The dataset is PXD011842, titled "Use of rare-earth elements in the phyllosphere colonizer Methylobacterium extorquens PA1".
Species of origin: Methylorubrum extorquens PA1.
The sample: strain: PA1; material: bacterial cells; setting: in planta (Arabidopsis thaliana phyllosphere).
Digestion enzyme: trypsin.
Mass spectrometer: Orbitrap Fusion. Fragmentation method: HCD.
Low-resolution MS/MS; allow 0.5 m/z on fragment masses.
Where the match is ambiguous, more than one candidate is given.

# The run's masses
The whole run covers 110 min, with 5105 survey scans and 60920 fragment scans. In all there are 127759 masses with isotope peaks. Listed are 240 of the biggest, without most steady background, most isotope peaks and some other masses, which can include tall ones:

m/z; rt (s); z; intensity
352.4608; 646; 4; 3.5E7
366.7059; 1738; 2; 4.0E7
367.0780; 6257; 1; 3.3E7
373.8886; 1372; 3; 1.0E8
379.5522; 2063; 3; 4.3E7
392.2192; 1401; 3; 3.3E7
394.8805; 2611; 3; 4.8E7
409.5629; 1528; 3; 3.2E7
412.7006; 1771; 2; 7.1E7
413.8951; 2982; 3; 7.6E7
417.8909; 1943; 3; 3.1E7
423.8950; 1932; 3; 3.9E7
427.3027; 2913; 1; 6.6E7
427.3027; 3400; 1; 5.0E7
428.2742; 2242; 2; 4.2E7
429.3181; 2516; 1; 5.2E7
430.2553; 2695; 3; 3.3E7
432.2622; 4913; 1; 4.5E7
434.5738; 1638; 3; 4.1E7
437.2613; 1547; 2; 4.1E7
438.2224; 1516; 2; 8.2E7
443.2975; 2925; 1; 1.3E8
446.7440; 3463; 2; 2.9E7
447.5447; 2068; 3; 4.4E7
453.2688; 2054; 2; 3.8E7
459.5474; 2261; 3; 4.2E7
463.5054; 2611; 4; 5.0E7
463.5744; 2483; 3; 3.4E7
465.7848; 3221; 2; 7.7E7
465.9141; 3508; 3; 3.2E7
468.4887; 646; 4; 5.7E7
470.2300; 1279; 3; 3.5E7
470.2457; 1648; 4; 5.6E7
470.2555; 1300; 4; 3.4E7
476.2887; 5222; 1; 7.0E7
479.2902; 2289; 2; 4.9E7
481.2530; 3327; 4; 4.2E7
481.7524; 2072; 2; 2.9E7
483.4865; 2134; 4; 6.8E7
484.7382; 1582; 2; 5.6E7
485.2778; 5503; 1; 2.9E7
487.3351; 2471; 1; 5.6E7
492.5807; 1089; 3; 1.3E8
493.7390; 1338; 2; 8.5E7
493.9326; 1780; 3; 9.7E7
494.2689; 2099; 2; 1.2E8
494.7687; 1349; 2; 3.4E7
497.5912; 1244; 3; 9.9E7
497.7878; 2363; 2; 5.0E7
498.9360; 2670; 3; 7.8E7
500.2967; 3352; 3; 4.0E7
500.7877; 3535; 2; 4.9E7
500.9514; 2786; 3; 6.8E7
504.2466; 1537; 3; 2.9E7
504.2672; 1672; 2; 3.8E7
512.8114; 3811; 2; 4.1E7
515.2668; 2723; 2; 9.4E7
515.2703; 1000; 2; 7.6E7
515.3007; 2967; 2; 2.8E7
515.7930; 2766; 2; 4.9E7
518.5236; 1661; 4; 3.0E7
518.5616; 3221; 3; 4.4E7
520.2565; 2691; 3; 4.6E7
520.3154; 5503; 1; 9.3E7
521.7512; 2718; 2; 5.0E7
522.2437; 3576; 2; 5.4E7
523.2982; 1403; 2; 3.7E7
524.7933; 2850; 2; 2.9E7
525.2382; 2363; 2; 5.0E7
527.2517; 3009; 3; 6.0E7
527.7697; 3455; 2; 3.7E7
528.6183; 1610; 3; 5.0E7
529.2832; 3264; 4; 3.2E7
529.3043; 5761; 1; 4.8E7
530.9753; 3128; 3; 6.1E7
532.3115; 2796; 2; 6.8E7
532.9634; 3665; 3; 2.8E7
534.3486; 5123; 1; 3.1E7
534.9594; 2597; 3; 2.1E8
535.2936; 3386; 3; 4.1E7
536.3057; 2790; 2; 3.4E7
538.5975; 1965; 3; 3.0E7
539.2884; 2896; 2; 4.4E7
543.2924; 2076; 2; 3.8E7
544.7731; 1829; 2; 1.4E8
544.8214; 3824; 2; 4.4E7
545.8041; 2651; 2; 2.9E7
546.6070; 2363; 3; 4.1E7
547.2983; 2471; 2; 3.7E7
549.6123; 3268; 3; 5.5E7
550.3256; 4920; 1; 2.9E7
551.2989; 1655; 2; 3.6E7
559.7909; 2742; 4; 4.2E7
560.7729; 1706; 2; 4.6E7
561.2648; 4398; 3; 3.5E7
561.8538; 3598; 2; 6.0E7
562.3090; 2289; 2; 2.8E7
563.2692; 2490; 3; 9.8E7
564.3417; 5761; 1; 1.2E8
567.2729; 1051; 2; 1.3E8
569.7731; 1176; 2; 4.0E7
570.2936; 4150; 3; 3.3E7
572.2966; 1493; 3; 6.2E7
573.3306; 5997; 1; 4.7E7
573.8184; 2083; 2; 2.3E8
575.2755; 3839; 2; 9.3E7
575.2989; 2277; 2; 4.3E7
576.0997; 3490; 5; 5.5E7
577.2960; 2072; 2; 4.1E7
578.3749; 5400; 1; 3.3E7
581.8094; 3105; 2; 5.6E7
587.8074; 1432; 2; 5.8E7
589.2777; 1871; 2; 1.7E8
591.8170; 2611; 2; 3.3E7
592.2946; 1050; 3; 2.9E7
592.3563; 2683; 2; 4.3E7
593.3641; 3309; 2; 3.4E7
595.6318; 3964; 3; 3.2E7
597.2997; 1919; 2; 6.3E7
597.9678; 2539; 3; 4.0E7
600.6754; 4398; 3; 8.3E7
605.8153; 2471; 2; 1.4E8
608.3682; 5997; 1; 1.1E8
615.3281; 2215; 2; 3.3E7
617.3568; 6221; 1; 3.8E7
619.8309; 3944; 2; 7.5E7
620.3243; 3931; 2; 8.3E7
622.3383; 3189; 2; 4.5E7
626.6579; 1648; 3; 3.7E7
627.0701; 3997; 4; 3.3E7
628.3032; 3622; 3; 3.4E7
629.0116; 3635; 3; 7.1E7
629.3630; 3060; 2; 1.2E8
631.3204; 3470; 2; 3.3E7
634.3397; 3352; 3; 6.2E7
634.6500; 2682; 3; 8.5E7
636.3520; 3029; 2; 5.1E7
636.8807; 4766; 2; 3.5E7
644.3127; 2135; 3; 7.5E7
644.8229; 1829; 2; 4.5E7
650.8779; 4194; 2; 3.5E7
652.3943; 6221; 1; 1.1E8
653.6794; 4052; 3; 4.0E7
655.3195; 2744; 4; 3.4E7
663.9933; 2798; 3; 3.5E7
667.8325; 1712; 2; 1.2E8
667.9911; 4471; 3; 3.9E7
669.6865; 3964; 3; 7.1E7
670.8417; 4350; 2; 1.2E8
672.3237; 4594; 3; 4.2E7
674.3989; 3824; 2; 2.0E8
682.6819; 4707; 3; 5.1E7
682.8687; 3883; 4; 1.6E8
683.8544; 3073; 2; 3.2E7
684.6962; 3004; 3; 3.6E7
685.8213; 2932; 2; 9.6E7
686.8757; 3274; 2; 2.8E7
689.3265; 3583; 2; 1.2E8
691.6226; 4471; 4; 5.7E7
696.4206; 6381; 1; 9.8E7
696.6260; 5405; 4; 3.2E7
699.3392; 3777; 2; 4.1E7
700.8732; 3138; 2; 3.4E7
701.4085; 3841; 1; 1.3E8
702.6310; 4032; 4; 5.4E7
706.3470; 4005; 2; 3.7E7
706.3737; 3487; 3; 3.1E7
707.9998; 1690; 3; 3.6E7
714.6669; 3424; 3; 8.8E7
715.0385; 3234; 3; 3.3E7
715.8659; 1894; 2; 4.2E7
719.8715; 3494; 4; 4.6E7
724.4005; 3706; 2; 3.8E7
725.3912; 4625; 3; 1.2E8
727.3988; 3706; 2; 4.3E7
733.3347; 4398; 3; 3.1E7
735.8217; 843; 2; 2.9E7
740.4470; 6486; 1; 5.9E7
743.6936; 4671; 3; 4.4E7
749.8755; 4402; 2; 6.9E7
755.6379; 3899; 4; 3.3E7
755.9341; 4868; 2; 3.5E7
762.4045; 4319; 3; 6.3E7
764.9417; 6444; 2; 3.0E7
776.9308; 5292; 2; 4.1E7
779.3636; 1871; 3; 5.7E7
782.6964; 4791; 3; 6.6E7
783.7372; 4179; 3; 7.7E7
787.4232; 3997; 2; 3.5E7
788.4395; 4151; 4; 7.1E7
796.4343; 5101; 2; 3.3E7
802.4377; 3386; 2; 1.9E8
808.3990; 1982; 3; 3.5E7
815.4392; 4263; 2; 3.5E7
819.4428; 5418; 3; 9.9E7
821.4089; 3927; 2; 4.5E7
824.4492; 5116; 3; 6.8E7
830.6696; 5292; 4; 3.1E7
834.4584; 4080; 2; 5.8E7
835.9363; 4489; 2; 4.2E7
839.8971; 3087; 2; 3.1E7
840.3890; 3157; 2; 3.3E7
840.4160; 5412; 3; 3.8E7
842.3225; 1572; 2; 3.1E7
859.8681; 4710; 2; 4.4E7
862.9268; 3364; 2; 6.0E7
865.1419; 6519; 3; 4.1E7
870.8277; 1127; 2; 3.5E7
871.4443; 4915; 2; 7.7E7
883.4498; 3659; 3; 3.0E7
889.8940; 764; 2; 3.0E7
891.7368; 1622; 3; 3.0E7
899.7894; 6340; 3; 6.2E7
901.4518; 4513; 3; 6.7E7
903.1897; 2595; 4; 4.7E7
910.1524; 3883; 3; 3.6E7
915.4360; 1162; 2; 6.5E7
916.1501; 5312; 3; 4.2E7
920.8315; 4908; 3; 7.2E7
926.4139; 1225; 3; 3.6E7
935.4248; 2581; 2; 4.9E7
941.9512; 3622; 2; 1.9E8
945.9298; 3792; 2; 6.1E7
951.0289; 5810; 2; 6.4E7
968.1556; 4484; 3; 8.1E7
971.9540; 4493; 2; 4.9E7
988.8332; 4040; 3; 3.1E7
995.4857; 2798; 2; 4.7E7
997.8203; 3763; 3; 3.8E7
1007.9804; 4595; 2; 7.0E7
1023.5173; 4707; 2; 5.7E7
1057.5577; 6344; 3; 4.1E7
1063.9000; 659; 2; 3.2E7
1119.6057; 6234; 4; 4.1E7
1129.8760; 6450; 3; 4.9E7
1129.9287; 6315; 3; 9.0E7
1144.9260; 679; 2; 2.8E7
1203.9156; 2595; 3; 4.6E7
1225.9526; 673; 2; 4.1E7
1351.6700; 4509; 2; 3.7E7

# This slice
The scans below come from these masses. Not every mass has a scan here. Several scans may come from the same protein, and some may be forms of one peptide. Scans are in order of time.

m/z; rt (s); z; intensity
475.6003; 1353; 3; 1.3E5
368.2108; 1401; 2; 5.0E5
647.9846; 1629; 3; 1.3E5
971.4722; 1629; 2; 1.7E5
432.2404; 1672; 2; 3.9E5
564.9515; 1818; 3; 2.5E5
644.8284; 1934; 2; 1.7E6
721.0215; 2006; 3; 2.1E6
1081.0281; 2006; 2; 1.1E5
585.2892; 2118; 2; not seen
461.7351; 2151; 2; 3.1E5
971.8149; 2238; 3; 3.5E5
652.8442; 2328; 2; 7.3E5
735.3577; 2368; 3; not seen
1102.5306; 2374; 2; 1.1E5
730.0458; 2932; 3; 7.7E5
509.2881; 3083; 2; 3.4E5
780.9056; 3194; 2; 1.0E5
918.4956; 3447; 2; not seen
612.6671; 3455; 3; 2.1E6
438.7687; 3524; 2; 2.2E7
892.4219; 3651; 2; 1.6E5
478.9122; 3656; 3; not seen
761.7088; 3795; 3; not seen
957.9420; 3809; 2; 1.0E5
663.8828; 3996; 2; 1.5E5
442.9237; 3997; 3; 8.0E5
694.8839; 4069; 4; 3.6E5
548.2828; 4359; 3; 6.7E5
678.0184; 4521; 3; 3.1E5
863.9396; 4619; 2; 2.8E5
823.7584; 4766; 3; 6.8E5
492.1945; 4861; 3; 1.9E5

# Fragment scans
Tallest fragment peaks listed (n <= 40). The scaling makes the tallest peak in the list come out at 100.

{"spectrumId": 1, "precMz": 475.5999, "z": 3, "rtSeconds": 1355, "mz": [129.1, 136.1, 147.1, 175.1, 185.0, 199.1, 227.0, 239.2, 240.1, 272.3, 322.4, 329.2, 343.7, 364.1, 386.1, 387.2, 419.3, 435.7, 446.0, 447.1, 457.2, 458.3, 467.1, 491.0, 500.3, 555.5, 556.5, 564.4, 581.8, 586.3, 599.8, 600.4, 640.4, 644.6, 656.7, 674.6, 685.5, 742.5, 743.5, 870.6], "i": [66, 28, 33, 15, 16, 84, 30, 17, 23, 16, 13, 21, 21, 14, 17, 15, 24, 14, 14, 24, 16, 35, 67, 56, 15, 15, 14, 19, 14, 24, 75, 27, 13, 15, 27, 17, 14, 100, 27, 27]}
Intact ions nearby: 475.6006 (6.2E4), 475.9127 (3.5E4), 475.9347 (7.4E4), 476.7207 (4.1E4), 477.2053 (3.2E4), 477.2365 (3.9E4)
ID: LLAEQKGVEANPR
Estimated probability: 99%
Source protein: Mandelate racemase/muconate lactonizing enzyme family protein (KEC54_02230, A0AAX3WGL4, Methylorubrum extorquens)
Fragment matches:
y1: 175.1
a2: 199.1
y2: 272.3
y3: 386.1
y8++: 435.7
y4: 457.2
y9-H2O++: 491.0
b5 or y10-H2O++: 555.5
y10++: 564.4
y5: 586.3
y11++: 599.8
y12++: 656.7
y6: 685.5
y7: 742.5
y7 M+1: 743.5
y8: 870.6

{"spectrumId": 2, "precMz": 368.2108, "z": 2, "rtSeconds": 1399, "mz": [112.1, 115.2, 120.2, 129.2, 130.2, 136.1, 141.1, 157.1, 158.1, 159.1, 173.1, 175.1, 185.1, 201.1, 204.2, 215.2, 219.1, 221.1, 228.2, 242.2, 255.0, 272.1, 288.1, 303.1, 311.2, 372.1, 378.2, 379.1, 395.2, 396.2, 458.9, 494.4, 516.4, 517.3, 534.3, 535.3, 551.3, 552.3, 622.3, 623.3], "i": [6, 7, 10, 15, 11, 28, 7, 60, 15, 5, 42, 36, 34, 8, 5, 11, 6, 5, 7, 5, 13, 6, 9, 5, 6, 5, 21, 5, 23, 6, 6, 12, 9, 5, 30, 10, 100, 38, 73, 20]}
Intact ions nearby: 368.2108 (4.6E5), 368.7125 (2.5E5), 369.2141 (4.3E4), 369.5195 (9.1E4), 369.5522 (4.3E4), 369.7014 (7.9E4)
ID: IAGVYGR
Estimated probability: 99%
Source protein: Uncharacterized protein (BK022_12800, A0A1S1P4Z4, Methylorubrum extorquens)
Fragment matches:
imm(Y): 136.1
a2 or y1-H2O: 157.1
y1: 175.1
b2: 185.1
y2-NH3: 215.2
b3: 242.2
y3-NH3: 378.2
y3-NH3 M+1: 379.1
y3: 395.2
y3 M+1: 396.2
y4: 494.4
y5: 551.3
y5 M+1: 552.3
y6: 622.3
y6 M+1: 623.3

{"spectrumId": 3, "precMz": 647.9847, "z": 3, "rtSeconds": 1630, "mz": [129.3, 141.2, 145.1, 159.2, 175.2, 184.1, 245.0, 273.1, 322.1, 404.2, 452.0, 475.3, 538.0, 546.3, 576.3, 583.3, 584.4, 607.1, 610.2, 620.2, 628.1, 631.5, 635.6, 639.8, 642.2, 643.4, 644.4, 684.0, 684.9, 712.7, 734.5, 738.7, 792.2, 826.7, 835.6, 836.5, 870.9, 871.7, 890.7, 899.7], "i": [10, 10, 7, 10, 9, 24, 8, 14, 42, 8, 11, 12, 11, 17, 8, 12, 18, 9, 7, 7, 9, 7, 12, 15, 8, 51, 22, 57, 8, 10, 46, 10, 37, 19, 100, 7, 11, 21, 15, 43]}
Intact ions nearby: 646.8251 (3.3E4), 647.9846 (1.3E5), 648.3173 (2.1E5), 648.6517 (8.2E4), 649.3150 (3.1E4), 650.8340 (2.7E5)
ID: (carb)-TGASDTPRPAGSSAPAAGTAR
Estimated probability: 85%
Source protein: Uncharacterized protein (TK0001_3558, A0A2N9ASL3, Methylorubrum extorquens)
Fragment matches:
b1: 145.1
y1: 175.2
b2-H2O: 184.1
a3: 245.0
b3: 273.1
y7++: 322.1
y4: 404.2
y5: 475.3
y6: 546.3
b6: 576.3
y14++: 635.6
prec-H2O+++: 642.2
y7: 643.4
y7 M+1: 644.4
y15++: 684.0
b16++ or y16++: 734.5
y17++: 792.2
y18-H2O++: 826.7
y18++: 835.6
y19++: 870.9
y20-H2O++: 890.7
y20++: 899.7

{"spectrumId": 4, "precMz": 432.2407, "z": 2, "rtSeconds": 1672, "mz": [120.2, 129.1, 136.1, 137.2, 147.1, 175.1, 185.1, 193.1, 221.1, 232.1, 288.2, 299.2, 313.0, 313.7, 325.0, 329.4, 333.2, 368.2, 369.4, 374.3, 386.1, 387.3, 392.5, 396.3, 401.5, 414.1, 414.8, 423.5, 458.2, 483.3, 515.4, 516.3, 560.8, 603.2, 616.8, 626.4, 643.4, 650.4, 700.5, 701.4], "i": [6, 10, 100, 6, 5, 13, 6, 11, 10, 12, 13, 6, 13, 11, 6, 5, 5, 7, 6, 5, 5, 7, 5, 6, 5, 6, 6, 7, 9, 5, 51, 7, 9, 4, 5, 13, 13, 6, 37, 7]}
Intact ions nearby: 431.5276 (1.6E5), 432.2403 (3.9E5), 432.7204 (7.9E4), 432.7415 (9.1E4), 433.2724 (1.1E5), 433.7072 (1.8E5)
ID: YGQGGLIR
Estimated probability: 99%
Source protein: Mandelate racemase/muconate lactonizing enzyme family protein (KEC54_02230, A0AAX3WGL4, Methylorubrum extorquens)
Fragment matches:
y1: 175.1
a2: 193.1
b2: 221.1
y2: 288.2
y4: 458.2
y5: 515.4
y5 M+1: 516.3
y6-NH3: 626.4
y6: 643.4
y7: 700.5
y7 M+1: 701.4

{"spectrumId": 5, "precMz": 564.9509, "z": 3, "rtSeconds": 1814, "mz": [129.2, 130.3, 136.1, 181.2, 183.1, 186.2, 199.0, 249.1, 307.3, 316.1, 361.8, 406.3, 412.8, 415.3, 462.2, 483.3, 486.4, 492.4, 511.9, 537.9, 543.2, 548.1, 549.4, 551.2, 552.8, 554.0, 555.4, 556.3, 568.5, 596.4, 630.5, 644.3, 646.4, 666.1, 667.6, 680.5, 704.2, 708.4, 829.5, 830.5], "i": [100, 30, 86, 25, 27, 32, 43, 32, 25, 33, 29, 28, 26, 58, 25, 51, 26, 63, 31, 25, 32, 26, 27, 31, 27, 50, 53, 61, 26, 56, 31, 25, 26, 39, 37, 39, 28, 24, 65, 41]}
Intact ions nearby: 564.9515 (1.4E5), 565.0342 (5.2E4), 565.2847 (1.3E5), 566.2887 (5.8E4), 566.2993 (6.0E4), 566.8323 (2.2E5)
ID: no peptide assigned

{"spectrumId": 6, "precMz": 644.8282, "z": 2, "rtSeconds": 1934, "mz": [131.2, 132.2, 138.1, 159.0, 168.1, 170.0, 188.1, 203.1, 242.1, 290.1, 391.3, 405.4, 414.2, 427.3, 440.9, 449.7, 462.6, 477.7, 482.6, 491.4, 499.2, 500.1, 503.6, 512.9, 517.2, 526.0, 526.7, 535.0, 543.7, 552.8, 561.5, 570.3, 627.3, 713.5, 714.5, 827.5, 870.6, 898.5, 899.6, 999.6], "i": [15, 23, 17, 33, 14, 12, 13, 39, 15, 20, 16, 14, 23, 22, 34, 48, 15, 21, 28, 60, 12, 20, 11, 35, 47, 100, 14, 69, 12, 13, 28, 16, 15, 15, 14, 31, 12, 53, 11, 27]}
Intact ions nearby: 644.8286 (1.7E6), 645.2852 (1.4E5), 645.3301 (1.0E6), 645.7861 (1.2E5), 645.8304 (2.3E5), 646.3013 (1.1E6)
ID: IGREEGANATSAL
Estimated probability: 99%
Source protein: Amino acid transporter (BK022_16425, A0A1S1P7C6, Methylorubrum extorquens)
Fragment matches:
y1: 132.2
y2: 203.1
y3: 290.1
y4: 391.3
b7: 713.5
b8: 827.5
b9: 898.5
b9 M+1: 899.6
b10: 999.6

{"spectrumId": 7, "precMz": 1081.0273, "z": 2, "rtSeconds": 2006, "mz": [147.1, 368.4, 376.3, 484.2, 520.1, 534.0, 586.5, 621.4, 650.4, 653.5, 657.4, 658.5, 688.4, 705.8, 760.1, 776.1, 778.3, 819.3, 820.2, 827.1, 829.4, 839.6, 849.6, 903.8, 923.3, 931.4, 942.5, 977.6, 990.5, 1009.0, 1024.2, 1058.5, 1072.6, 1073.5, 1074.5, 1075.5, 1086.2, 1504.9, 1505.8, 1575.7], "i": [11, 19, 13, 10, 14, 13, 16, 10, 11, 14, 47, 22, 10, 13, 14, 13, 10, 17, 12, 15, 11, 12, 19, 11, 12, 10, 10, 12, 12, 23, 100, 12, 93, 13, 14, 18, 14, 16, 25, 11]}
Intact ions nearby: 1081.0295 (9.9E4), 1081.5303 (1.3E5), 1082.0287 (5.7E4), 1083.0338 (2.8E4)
ID: DRNEAAPSTGSVGAGGLTGSGATK
Estimated probability: 90%
Source protein: Uncharacterized protein (TK0001_3558, A0A2N9ASL3, Methylorubrum extorquens)
Fragment matches:
y1: 147.1
b3-H2O: 368.4
y4: 376.3
y6: 520.1
b5: 586.5
y7: 621.4
b6: 657.4
b6 M+1: 658.5
b9: 942.5
a11 or y13-NH3: 1058.5
y13: 1075.5
y18: 1504.9
y19: 1575.7

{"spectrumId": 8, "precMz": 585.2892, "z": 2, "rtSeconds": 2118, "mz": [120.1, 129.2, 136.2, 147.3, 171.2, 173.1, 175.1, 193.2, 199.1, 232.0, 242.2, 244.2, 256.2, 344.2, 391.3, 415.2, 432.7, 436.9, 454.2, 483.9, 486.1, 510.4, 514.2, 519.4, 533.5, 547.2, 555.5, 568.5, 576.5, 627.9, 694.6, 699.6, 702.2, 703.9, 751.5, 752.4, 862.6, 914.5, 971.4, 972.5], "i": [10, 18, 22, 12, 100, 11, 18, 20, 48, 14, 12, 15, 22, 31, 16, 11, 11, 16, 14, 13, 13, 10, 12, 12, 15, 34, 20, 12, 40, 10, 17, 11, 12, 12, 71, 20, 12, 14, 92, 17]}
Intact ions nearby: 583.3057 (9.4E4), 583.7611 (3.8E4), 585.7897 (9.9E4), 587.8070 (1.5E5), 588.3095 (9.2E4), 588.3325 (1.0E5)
ID: VVGYGFNSNGR
Estimated probability: 99%
Source protein: Mandelate racemase/muconate lactonizing enzyme family protein (KEC54_02230, A0AAX3WGL4, Methylorubrum extorquens)
Fragment matches:
imm(F): 120.1
imm(Y): 136.2
a2: 171.2
y1: 175.1
b2: 199.1
y2: 232.0
b3: 256.2
a4: 391.3
y4-H2O: 415.2
y5: 547.2
prec-H2O++: 576.5
y7: 751.5
y7 M+1: 752.4
y8: 914.5
y9: 971.4
y9 M+1: 972.5

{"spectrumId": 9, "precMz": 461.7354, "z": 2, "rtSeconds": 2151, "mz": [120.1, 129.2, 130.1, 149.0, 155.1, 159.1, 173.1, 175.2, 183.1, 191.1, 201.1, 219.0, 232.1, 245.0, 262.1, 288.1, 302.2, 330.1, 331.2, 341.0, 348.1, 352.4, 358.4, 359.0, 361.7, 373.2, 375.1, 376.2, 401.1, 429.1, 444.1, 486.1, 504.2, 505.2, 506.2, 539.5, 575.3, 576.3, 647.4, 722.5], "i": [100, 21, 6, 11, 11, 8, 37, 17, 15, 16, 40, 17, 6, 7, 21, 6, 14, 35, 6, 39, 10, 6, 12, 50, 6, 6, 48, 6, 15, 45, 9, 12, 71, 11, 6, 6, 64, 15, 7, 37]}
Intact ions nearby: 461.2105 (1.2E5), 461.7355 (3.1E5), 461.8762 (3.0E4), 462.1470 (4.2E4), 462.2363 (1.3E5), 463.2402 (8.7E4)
ID: EAFAEISR
Estimated probability: 99%
Source protein: Formate/nitrite transporter family protein (KEC54_01775, A0AAX3WII6, Methylorubrum extorquens)
Fragment matches:
imm(F): 120.1
a2: 173.1
y1: 175.2
b2-H2O: 183.1
b2: 201.1
y2-NH3: 245.0
y2: 262.1
y5++: 288.1
b3-H2O: 330.1
b3: 348.1
y6++: 361.7
y3: 375.1
y3 M+1: 376.2
b4-H2O: 401.1
y4: 504.2
y4 M+1: 505.2
y5: 575.3
y5 M+1: 576.3
y6: 722.5

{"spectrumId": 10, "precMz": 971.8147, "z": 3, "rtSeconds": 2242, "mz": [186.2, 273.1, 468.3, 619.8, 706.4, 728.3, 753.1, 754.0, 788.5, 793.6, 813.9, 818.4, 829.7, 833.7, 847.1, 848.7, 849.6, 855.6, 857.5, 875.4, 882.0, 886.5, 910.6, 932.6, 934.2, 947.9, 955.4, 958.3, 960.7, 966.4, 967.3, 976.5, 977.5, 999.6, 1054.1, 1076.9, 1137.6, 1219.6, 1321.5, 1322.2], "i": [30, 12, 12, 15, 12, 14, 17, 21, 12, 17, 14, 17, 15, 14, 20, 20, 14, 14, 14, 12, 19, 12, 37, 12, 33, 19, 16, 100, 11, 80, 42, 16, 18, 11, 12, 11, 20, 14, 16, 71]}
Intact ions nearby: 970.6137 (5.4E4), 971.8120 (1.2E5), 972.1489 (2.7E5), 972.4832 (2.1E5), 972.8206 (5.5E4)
ID: (carb)-AASPSPAKDRNEAAPSTGSVGAGGLTGSGATK
Estimated probability: 35%
Source protein: Uncharacterized protein (TK0001_3558, A0A2N9ASL3, Methylorubrum extorquens), if the peptide is right
Fragment matches:
b2: 186.2
b3: 273.1
y18++: 753.1
b15++: 754.0
y19++ or b16-H2O++: 788.5
b28+++: 847.1
y31+++: 934.2
b20-H2O++: 960.7
y12: 976.5
y15: 1219.6
y29++ or b13-NH3: 1321.5

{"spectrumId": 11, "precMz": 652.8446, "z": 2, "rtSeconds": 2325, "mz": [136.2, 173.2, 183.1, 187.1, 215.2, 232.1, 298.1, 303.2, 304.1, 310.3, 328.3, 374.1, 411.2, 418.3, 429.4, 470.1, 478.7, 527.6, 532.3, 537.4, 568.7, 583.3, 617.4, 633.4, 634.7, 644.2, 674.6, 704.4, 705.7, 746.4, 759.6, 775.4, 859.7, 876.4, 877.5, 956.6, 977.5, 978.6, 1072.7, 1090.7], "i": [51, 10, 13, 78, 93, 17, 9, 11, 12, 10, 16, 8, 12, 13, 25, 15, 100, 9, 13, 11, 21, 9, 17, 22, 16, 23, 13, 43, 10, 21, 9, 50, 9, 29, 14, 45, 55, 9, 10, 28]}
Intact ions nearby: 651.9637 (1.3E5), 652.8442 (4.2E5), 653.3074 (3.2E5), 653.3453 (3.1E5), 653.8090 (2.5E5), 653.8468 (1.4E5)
ID: TLLTTAATNADGR
Estimated probability: 99%
Source protein: 5-hydroxyisourate hydrolase (Mchl_2064, B7KWU4, Methylorubrum extorquens)
Fragment matches:
a2: 187.1
b2: 215.2
y2: 232.1
b3-H2O: 310.3
b3: 328.3
y4: 418.3
b4: 429.4
y5: 532.3
b6-H2O: 583.3
y6: 633.4
prec-H2O++: 644.2
y7: 704.4
y8: 775.4
y9: 876.4
y9 M+1: 877.5
y10: 977.5
y10 M+1: 978.6
y11: 1090.7

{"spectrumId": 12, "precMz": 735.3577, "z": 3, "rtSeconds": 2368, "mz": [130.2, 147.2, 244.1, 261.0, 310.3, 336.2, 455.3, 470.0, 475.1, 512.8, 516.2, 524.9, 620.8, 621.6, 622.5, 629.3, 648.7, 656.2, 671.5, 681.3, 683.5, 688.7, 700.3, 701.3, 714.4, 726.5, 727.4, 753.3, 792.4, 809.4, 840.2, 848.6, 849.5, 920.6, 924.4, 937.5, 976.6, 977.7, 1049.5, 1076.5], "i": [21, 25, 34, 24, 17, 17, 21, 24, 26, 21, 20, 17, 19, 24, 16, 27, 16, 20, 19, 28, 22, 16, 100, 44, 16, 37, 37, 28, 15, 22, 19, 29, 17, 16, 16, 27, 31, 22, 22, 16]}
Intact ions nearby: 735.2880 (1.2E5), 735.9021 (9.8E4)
ID: (carb)-DRNEAAPSTGSVGAGGLTGSGATK
Estimated probability: 30%
Source protein: Uncharacterized protein (TK0001_3558, A0A2N9ASL3, Methylorubrum extorquens), if the peptide is right
Fragment matches:
y1-NH3: 130.2
y1: 147.2
y6++: 261.0
b5: 629.3
b6: 700.3
b6 M+1: 701.3
y18++: 753.3
b17++: 792.4
y10: 848.6
y10 M+1: 849.5
y12: 976.6
y12 M+1: 977.7

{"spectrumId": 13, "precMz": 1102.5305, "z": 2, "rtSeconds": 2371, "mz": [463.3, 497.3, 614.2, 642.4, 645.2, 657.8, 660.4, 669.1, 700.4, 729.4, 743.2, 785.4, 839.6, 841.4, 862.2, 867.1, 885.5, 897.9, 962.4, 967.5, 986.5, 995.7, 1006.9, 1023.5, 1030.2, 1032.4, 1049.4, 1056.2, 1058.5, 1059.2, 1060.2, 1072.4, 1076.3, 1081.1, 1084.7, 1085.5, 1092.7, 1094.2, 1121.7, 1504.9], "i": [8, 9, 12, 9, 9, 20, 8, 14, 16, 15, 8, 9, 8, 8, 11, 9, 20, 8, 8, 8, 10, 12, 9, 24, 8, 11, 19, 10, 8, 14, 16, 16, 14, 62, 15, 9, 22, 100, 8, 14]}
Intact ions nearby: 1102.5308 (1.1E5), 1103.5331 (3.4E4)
ID: (carb)-DRNEAAPSTGSVGAGGLTGSGATK
Estimated probability: 30%
Source protein: Uncharacterized protein (TK0001_3558, A0A2N9ASL3, Methylorubrum extorquens), if the peptide is right
Fragment matches:
y5: 463.3
b6: 700.4
b9-H2O: 967.5
y23++: 1023.5
y13-NH3: 1058.5
y18: 1504.9

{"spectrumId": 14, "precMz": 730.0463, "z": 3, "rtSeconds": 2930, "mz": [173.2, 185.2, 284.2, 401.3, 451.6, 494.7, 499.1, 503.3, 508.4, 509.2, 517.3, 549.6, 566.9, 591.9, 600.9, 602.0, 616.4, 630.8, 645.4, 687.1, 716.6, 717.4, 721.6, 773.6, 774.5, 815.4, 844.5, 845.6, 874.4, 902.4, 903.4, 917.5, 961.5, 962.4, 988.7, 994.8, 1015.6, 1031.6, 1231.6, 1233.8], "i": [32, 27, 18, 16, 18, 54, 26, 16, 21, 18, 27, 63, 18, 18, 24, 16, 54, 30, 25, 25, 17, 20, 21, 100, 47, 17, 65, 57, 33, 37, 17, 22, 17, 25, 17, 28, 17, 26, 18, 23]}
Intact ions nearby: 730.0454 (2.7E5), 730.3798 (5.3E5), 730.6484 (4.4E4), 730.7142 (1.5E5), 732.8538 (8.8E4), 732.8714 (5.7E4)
ID: VTSGNRSEALTDLAGAQGIEAK
Estimated probability: 90%
Source protein: Xanthine dehydrogenase (BK022_16680, A0A1S1P3K5, Methylorubrum extorquens)
Fragment matches:
a2: 173.2
b9++: 451.6
b10++: 508.4
y5: 517.3
b12++: 616.4
y6: 645.4
y8: 773.6
y8 M+1: 774.5
y9: 844.5
a9: 874.4
b9: 902.4
b9 M+1: 903.4
y20++: 994.8
b10: 1015.6
b12: 1231.6

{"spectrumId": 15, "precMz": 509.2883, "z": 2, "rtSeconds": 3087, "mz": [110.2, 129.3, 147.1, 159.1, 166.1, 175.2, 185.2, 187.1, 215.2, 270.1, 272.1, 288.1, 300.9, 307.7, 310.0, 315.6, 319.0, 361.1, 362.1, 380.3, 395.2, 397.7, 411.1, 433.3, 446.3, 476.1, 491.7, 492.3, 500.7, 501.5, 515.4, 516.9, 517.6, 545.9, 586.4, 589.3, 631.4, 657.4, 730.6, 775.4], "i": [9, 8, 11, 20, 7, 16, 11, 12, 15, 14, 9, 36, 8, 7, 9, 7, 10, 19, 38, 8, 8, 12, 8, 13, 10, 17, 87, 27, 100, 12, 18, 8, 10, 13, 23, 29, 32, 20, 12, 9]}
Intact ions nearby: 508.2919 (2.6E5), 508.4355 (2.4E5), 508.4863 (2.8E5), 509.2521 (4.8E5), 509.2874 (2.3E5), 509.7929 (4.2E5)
ID: SSLVNALTGR
Estimated probability: 99%
Source protein: Probable GTP-binding protein EngB (engB, A0A1S1P049, Methylorubrum extorquens)
Fragment matches:
a2: 147.1
y1 or b2: 175.2
y2-NH3: 215.2
b3-H2O: 270.1
b3: 288.1
y4: 446.3
prec-H2O++: 500.7
y5: 517.6
y6: 631.4
y7: 730.6

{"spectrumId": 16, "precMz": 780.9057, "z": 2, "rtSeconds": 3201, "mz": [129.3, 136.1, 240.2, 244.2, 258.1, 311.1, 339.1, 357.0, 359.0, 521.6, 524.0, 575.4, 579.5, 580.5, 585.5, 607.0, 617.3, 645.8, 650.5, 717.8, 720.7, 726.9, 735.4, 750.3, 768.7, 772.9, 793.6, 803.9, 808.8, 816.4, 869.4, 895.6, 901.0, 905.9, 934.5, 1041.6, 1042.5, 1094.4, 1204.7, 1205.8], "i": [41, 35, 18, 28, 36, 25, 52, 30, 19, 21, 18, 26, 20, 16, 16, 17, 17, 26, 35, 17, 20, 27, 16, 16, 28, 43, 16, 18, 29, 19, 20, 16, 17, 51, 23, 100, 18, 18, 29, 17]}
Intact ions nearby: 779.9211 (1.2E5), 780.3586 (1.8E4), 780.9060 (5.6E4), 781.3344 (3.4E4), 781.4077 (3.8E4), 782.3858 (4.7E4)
ID: EQVYPQLQGTEIR
Estimated probability: 85%
Source protein: Xanthine dehydrogenase (BK022_16680, A0A1S1P3K5, Methylorubrum extorquens)
Fragment matches:
imm(Y): 136.1
b2-H2O: 240.2
b2: 258.1
b3-H2O: 339.1
b3: 357.0
y9++: 521.6
y5: 575.4
b5: 617.3
prec-NH3++: 772.9
y7: 816.4
y9: 1041.6
y9 M+1: 1042.5
y10: 1204.7
y10 M+1: 1205.8

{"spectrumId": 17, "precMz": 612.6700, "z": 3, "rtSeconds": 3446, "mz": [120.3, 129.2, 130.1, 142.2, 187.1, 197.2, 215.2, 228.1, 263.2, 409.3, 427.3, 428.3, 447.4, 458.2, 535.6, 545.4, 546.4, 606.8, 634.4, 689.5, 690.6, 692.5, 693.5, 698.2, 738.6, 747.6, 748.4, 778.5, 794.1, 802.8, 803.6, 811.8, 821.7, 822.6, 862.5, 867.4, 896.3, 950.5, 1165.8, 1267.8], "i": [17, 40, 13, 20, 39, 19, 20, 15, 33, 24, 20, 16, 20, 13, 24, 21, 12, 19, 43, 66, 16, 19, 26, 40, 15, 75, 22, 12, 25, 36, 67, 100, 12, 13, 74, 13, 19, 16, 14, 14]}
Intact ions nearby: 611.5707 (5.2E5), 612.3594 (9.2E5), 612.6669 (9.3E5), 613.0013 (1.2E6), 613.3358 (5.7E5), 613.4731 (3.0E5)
ID: LTQVQTSEKEFSGLLR
Estimated probability: 99%
Source protein: Uncharacterized protein (BK022_12800, A0A1S1P4Z4, Methylorubrum extorquens)
Fragment matches:
imm(F): 120.3
a2: 187.1
b2-H2O: 197.2
b2: 215.2
y4: 458.2
y5: 545.4
prec-H2O+++: 606.8
y6: 692.5
y12++: 698.2
y13-H2O++: 738.6
y13++: 747.6
y14++: 811.8
y7: 821.7
b15-H2O++: 822.6
y10: 1165.8

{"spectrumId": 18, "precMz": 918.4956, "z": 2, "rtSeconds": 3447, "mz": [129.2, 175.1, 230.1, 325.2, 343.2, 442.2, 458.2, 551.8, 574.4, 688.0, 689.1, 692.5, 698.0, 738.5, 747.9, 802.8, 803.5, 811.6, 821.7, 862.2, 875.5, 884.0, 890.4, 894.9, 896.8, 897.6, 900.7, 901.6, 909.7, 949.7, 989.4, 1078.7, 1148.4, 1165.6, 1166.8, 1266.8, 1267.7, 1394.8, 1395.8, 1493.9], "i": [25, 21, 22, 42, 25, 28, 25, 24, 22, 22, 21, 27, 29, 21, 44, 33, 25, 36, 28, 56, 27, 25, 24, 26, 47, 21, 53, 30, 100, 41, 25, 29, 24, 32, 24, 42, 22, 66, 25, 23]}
The same neutral mass as scan 17, at another charge and at about the same time. Recurring here: that scan's y4, y6, y7, y10, y12++, y13++ and y14++.
ID: LTQVQTSEKEFSGLLR
Estimated probability: 99%
Source protein: Uncharacterized protein (BK022_12800, A0A1S1P4Z4, Methylorubrum extorquens)
Fragment matches:
y1: 175.1
b3-H2O: 325.2
b3: 343.2
b4: 442.2
y4: 458.2
y10-H2O++: 574.4
y6: 692.5
y12++: 698.0
y13-H2O++: 738.5
y13++: 747.9
y7-H2O: 803.5
y14++: 811.6
y7: 821.7
y15++: 862.2
prec-H2O++: 909.7
y8: 949.7
y9: 1078.7
y10: 1165.6
y10 M+1: 1166.8
y11: 1266.8
y11 M+1: 1267.7
y12: 1394.8
y12 M+1: 1395.8
y13: 1493.9

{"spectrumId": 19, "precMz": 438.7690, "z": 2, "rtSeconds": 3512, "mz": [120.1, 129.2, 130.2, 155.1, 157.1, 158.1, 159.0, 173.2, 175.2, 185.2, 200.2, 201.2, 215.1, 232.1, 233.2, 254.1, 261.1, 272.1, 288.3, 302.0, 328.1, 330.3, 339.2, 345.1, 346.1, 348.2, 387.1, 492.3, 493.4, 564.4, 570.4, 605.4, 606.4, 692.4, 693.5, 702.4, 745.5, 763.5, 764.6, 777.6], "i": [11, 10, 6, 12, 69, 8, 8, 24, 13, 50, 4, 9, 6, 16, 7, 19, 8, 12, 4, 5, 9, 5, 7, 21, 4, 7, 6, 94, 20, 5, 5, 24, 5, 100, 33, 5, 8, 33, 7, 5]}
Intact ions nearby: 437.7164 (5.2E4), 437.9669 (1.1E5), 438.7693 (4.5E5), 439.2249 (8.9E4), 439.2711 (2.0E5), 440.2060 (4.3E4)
ID: LAQILYR
Estimated probability: 60%
Close rivals: LSFLAGLR (10%)
Source protein: Rieske (2Fe-2S) protein (BK022_12545, A0A1S1P085, Methylorubrum extorquens), if the peptide is right
Fragment matches, assuming the first:
a2 or y1-H2O: 157.1
y1: 175.2
b2: 185.2
y4: 564.4
y5: 692.4
y5 M+1: 693.5
b6: 702.4
y6-H2O: 745.5
y6: 763.5
y6 M+1: 764.6

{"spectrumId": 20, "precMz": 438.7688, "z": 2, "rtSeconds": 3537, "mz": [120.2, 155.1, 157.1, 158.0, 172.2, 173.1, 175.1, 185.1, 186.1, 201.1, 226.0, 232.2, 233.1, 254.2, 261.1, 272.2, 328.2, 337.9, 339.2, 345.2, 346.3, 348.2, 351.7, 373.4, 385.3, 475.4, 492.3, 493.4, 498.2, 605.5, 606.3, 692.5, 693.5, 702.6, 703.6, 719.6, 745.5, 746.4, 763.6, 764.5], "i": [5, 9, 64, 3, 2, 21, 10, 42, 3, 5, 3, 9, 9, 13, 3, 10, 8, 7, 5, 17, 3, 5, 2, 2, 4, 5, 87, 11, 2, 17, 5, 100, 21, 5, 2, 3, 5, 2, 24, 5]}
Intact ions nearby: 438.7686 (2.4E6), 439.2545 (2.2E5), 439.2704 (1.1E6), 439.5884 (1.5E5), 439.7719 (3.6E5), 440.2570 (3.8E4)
ID: LAQILYR
Estimated probability: 30%
Source protein: Rieske (2Fe-2S) protein (BK022_12545, A0A1S1P085, Methylorubrum extorquens), if the peptide is right
Fragment matches:
a2: 157.1
y1: 175.1
b2: 185.1
y5: 692.5
y5 M+1: 693.5
b6: 702.6
b6 M+1: 703.6
y6-H2O: 745.5
y6: 763.6
y6 M+1: 764.5

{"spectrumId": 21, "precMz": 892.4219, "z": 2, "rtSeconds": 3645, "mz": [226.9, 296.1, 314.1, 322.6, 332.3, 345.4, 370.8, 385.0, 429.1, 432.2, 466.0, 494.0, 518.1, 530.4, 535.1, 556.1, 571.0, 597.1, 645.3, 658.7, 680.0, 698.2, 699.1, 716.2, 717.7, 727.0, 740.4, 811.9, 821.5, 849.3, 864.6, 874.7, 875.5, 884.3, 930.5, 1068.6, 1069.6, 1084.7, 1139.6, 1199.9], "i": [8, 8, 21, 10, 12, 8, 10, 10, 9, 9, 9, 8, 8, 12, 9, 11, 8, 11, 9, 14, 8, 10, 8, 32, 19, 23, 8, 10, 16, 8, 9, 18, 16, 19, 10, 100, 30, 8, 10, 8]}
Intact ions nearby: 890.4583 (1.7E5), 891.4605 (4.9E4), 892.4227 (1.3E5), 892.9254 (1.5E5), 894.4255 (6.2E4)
ID: TDDPTDAPSPELLEAGR
Estimated probability: 99%
Source protein: Probable GTP-binding protein EngB (engB, A0A1S1P049, Methylorubrum extorquens)
Fragment matches:
b3-H2O: 314.1
b3: 332.3
b4: 429.1
y4: 432.2
b5: 530.4
y10++: 535.1
b6: 645.3
b7-H2O: 698.2
b7: 716.2
y14++: 727.0
y10: 1068.6
y10 M+1: 1069.6
y11: 1139.6

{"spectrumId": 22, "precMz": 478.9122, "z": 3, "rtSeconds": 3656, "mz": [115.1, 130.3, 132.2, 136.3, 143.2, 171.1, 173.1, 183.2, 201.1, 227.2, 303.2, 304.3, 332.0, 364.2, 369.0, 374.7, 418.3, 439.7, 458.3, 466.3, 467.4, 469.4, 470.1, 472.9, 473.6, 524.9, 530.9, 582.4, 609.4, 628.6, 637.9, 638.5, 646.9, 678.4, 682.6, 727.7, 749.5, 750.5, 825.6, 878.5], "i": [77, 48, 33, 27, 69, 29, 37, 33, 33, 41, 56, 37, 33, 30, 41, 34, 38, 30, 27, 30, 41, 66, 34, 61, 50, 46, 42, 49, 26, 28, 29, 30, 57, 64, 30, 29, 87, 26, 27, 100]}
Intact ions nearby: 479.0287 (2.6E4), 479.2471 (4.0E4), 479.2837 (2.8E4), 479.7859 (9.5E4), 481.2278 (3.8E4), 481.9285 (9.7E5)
ID: AAEDGIEAFLDRK
Estimated probability: 99%
Source protein: Enoyl-CoA hydratase domain-containing protein 3, mitochondrial (Mchl_4900, B7KSJ7, Methylorubrum extorquens)
Fragment matches:
a2: 115.1
b2: 143.2
y2: 303.2
y3: 418.3
y7++: 439.7
prec-H2O+++: 472.9
y9++: 524.9
y10++: 582.4
y11-H2O++: 637.9
y11++: 646.9
y5: 678.4
y12++: 682.6
y6: 749.5
y6 M+1: 750.5
y7: 878.5

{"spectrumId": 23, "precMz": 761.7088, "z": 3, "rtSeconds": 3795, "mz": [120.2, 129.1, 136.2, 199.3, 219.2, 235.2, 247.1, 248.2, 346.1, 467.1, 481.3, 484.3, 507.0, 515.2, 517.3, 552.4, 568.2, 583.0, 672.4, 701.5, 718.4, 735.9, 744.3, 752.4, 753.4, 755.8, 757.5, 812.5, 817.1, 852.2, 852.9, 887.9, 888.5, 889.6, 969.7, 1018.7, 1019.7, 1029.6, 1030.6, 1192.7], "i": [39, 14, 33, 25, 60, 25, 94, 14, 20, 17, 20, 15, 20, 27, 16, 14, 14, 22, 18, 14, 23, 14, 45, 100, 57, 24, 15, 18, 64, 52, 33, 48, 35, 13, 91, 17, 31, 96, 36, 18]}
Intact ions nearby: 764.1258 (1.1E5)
ID: VFVYAAGGYYYPGKDDTQLR
Estimated probability: 90%
Source protein: Mandelate racemase/muconate lactonizing enzyme family protein (KEC54_02230, A0AAX3WGL4, Methylorubrum extorquens)
Fragment matches:
imm(F): 120.2
imm(Y): 136.2
a2: 219.2
b2: 247.1
b3: 346.1
a4: 481.3
y12+++: 507.0
y9++: 515.2
y4: 517.3
prec-H2O+++: 755.8
y14++: 817.1
y15++: 852.2
y16++: 887.9
y17++: 969.7
y18++: 1018.7
y9: 1029.6
y9 M+1: 1030.6
y10: 1192.7

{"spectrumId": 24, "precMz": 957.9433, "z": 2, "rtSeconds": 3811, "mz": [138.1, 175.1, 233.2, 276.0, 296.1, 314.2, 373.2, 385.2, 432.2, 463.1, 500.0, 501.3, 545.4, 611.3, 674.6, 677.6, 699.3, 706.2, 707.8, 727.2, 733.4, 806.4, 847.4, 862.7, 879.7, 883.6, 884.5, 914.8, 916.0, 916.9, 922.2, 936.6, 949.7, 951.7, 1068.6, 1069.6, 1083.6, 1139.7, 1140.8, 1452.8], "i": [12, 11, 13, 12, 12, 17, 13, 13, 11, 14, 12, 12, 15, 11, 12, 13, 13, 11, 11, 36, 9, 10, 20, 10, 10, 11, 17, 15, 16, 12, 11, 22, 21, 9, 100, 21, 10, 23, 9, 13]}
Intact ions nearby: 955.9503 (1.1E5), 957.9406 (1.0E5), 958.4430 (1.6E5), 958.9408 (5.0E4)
Relative to scan 21, the neutral mass is about 131.04 Da heavier. Shared peaks include that scan's y4, y10, y11 and y14++. Shifted by that mass: scan 21's b3 to 463.1 (b4 here), b7 to 847.4 (b8 here).
ID: MTDDPTDAPSPELLEAGR
Estimated probability: 90%
Source protein: Probable GTP-binding protein EngB (engB, A0A1S1P049, Methylorubrum extorquens)
Fragment matches:
y1: 175.1
b2: 233.2
y4: 432.2
b4: 463.1
y5: 545.4
y14++: 727.2
b8: 847.4
y17-H2O++: 883.6
y8: 884.5
y10: 1068.6
y10 M+1: 1069.6
y11: 1139.7
y11 M+1: 1140.8
y14: 1452.8

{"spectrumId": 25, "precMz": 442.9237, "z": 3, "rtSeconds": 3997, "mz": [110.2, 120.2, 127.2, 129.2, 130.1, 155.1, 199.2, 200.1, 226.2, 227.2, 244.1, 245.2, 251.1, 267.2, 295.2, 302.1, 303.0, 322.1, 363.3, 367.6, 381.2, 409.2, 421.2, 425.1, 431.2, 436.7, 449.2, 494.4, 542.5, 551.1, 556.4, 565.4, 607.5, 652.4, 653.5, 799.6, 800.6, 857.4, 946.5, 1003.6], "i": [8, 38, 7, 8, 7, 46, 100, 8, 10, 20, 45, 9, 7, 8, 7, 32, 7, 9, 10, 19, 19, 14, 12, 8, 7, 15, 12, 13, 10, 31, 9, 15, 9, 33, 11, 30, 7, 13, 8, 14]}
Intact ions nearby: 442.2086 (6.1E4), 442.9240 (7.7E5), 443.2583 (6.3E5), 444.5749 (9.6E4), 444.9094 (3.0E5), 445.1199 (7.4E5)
ID: LLPGFFSAIHPK
Estimated probability: 99%
Source protein: Amino acid transporter (BK022_16425, A0A1S1P7C6, Methylorubrum extorquens)
Fragment matches:
imm(H): 110.2
imm(F): 120.2
y1-H2O: 129.2
a2: 199.2
y2-H2O: 226.2
b2: 227.2
y2: 244.1
y7+++: 267.2
b4-H2O or y3-H2O: 363.3
y10+++: 367.6
y3 or b4: 381.2
y4: 494.4
b10++: 542.5
y10++: 551.1
y5: 565.4
y11++: 607.5
y6: 652.4
y6 M+1: 653.5
y7: 799.6
y7 M+1: 800.6
y9: 1003.6

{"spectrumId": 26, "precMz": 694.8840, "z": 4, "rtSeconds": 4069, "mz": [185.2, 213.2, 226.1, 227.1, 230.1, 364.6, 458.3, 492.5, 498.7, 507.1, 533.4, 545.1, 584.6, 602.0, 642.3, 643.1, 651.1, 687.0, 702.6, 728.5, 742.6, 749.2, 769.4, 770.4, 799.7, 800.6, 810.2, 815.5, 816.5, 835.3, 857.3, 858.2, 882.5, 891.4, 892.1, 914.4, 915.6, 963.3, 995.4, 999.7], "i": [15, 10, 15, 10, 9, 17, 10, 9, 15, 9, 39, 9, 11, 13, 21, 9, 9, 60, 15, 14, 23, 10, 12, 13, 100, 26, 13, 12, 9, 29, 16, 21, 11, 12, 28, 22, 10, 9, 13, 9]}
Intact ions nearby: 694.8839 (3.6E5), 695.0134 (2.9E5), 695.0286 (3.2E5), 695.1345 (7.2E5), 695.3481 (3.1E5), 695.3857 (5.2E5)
ID: LVADTGPDLILAPQAVGGHVDHVQVVR
Estimated probability: 90%
Source protein: PIG-L family deacetylase (KEC54_15125, A0AAX3W8Z1, Methylorubrum extorquens)
Fragment matches:
a2: 185.2
b2: 213.2
y15+++: 533.4
y11++: 602.0
y13++: 687.0
b8: 769.4
y15++: 799.7
y16++ or b25+++: 835.3
b9: 882.5
y17++: 891.4
b20++: 963.3
b10: 995.4

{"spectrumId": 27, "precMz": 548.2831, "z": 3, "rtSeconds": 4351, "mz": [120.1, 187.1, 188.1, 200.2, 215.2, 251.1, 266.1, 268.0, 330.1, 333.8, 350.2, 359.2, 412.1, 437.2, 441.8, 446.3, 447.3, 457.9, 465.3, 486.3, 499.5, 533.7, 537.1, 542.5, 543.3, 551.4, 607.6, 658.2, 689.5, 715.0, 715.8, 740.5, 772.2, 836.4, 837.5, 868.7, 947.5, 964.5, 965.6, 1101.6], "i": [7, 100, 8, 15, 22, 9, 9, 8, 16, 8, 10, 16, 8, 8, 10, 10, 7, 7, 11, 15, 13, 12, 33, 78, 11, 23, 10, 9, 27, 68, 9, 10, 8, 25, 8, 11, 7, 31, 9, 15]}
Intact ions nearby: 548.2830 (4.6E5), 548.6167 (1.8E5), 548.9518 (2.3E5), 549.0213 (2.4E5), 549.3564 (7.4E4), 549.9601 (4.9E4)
ID: TLDVLHQFGWSPSR
Estimated probability: 99%
Source protein: Mandelate racemase/muconate lactonizing enzyme family protein (KEC54_02230, A0AAX3WGL4, Methylorubrum extorquens)
Fragment matches:
imm(F): 120.1
a2: 187.1
b2: 215.2
b3: 330.1
y3: 359.2
y4: 446.3
y9++: 551.4
y6: 689.5
y12++: 715.0
y7: 836.4
y7 M+1: 837.5
y8-NH3: 947.5
y8: 964.5
y8 M+1: 965.6
y9: 1101.6

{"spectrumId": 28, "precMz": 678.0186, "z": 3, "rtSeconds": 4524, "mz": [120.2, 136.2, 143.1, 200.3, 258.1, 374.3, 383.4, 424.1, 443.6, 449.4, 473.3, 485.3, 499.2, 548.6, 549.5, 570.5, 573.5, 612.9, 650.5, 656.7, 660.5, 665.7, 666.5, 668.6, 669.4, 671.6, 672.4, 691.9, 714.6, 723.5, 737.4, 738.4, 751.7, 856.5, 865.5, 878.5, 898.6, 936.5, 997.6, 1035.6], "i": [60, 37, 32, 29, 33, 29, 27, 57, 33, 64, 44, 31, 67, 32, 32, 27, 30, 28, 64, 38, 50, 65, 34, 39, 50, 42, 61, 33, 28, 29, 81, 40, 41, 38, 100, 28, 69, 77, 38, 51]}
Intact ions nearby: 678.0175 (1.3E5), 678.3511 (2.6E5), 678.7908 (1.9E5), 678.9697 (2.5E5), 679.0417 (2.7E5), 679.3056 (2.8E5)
ID: FHGQPIAFVVAQSFEQAR
Estimated probability: 99%
Source protein: Xanthine dehydrogenase (BK022_16680, A0A1S1P3K5, Methylorubrum extorquens)
Fragment matches:
imm(F): 120.2
b2++: 143.1
y3: 374.3
b9++: 499.2
y5: 650.5
prec-H2O+++: 672.4
b13++: 691.9
a7: 723.5
y6: 737.4
y6 M+1: 738.4
y7: 865.5
b8: 898.6
y8: 936.5
b9: 997.6
y9: 1035.6

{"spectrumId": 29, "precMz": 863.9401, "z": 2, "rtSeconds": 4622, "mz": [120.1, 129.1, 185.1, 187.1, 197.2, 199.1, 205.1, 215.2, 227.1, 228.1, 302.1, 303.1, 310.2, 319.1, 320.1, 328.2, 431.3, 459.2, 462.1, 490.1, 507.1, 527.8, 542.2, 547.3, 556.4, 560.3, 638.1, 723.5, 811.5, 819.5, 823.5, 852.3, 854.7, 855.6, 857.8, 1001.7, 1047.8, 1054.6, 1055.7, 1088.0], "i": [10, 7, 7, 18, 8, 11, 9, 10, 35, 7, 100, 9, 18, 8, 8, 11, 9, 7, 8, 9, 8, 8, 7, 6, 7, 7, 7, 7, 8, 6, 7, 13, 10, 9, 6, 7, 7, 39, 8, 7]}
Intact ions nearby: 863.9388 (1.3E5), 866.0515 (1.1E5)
ID: LTLVDMPGYGYAAVEK
Estimated probability: 90%
Source protein: Probable GTP-binding protein EngB (engB, A0A1S1P049, Methylorubrum extorquens)
Fragment matches:
y1-H2O: 129.1
a2: 187.1
b2-H2O: 197.2
b2: 215.2
b3-H2O: 310.2
b3: 328.2
y10++: 527.8
b5: 542.2
b10: 1047.8
y10: 1054.6
y10 M+1: 1055.7

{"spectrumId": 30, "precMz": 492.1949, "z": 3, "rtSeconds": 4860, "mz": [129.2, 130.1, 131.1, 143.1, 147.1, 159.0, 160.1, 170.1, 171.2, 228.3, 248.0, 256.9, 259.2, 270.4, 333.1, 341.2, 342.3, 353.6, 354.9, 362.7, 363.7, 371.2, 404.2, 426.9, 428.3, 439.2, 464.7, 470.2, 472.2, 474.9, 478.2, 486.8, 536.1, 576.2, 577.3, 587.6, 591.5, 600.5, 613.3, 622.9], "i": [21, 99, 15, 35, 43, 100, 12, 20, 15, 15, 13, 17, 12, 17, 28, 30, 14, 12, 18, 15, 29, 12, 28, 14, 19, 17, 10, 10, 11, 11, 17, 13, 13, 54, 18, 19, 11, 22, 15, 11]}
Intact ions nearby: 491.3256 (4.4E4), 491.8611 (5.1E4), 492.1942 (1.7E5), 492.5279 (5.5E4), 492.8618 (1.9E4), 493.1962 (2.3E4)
ID: unidentified

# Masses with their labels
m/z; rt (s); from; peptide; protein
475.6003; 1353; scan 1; LLAEQKGVEANPR; Mandelate racemase/muconate lactonizing enzyme family protein (A0AAX3WGL4)
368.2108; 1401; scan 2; IAGVYGR; Uncharacterized protein (A0A1S1P4Z4)
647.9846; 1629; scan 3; (carb)-TGASDTPRPAGSSAPAAGTAR; Uncharacterized protein (A0A2N9ASL3)
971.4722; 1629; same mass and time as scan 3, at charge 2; (carb)-TGASDTPRPAGSSAPAAGTAR; Uncharacterized protein (A0A2N9ASL3)
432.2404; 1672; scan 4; YGQGGLIR; Mandelate racemase/muconate lactonizing enzyme family protein (A0AAX3WGL4)
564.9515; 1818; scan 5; no label; -
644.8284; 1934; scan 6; IGREEGANATSAL; Amino acid transporter (A0A1S1P7C6)
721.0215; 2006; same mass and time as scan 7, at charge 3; DRNEAAPSTGSVGAGGLTGSGATK; Uncharacterized protein (A0A2N9ASL3)
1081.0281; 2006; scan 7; DRNEAAPSTGSVGAGGLTGSGATK; Uncharacterized protein (A0A2N9ASL3)
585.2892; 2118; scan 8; VVGYGFNSNGR; Mandelate racemase/muconate lactonizing enzyme family protein (A0AAX3WGL4)
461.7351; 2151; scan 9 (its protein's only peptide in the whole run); EAFAEISR; Formate/nitrite transporter family protein (A0AAX3WII6) (rests on one peptide)
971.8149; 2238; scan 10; (carb)-AASPSPAKDRNEAAPSTGSVGAGGLTGSGATK (only a guess); Uncharacterized protein (A0A2N9ASL3), if the peptide is right
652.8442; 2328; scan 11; TLLTTAATNADGR; 5-hydroxyisourate hydrolase (B7KWU4)
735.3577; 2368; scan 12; (carb)-DRNEAAPSTGSVGAGGLTGSGATK (only a guess); Uncharacterized protein (A0A2N9ASL3), if the peptide is right
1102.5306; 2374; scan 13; (carb)-DRNEAAPSTGSVGAGGLTGSGATK (only a guess); Uncharacterized protein (A0A2N9ASL3), if the peptide is right
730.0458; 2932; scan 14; VTSGNRSEALTDLAGAQGIEAK; Xanthine dehydrogenase (A0A1S1P3K5)
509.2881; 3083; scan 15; SSLVNALTGR; engB
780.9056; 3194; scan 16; EQVYPQLQGTEIR; Xanthine dehydrogenase (A0A1S1P3K5)
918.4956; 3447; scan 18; LTQVQTSEKEFSGLLR; Uncharacterized protein (A0A1S1P4Z4)
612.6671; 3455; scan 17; LTQVQTSEKEFSGLLR; Uncharacterized protein (A0A1S1P4Z4)
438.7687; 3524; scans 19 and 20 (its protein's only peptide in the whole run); LAQILYR (uncertain); Rieske (2Fe-2S) protein (A0A1S1P085), if the peptide is right (rests on one peptide)
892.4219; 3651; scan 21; TDDPTDAPSPELLEAGR; engB
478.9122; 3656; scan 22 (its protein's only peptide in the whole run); AAEDGIEAFLDRK; Enoyl-CoA hydratase domain-containing protein 3, mitochondrial (B7KSJ7) (rests on one peptide)
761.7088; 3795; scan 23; VFVYAAGGYYYPGKDDTQLR; Mandelate racemase/muconate lactonizing enzyme family protein (A0AAX3WGL4)
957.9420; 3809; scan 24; MTDDPTDAPSPELLEAGR; engB
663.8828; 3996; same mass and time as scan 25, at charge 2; LLPGFFSAIHPK; Amino acid transporter (A0A1S1P7C6)
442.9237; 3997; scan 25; LLPGFFSAIHPK; Amino acid transporter (A0A1S1P7C6)
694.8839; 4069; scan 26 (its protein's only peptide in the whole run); LVADTGPDLILAPQAVGGHVDHVQVVR; PIG-L family deacetylase (A0AAX3W8Z1) (rests on one peptide)
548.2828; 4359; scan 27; TLDVLHQFGWSPSR; Mandelate racemase/muconate lactonizing enzyme family protein (A0AAX3WGL4)
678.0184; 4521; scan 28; FHGQPIAFVVAQSFEQAR; Xanthine dehydrogenase (A0A1S1P3K5)
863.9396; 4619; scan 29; LTLVDMPGYGYAAVEK; engB
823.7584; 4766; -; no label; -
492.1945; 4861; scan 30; no label; -

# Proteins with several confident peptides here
- Scans 1, 4, 8, 23 and 27: 5 peptides of Mandelate racemase/muconate lactonizing enzyme family protein (KEC54_02230, A0AAX3WGL4, Methylorubrum extorquens). These scans cover residues 45-63, 133-165 and 303-316 of its 387 residues.
- Scans 2, 17 and 18: 2 peptides of Uncharacterized protein (BK022_12800, A0A1S1P4Z4, Methylorubrum extorquens). These scans cover residues 71-77 and 88-103 of its 109 residues.
- Scans 3 and 7: 2 peptides of Uncharacterized protein (TK0001_3558, A0A2N9ASL3, Methylorubrum extorquens). These scans cover residues 39-62 and 67-87 of its 87 residues. Scans 10, 12 and 13 may belong here too.
- Scans 6 and 25: 2 peptides of Amino acid transporter (BK022_16425, A0A1S1P7C6, Methylorubrum extorquens). These scans cover residues 361-372 and 484-496 of its 496 residues.
- Scans 14, 16 and 28: 3 peptides of Xanthine dehydrogenase (BK022_16680, A0A1S1P3K5, Methylorubrum extorquens). These scans cover residues 95-125 and 554-575 of its 745 residues.
- Scans 15, 21, 24 and 29: 4 peptides of Probable GTP-binding protein EngB (engB, A0A1S1P049, Methylorubrum extorquens). These scans cover residues 1-18, 56-65 and 90-105 of its 219 residues.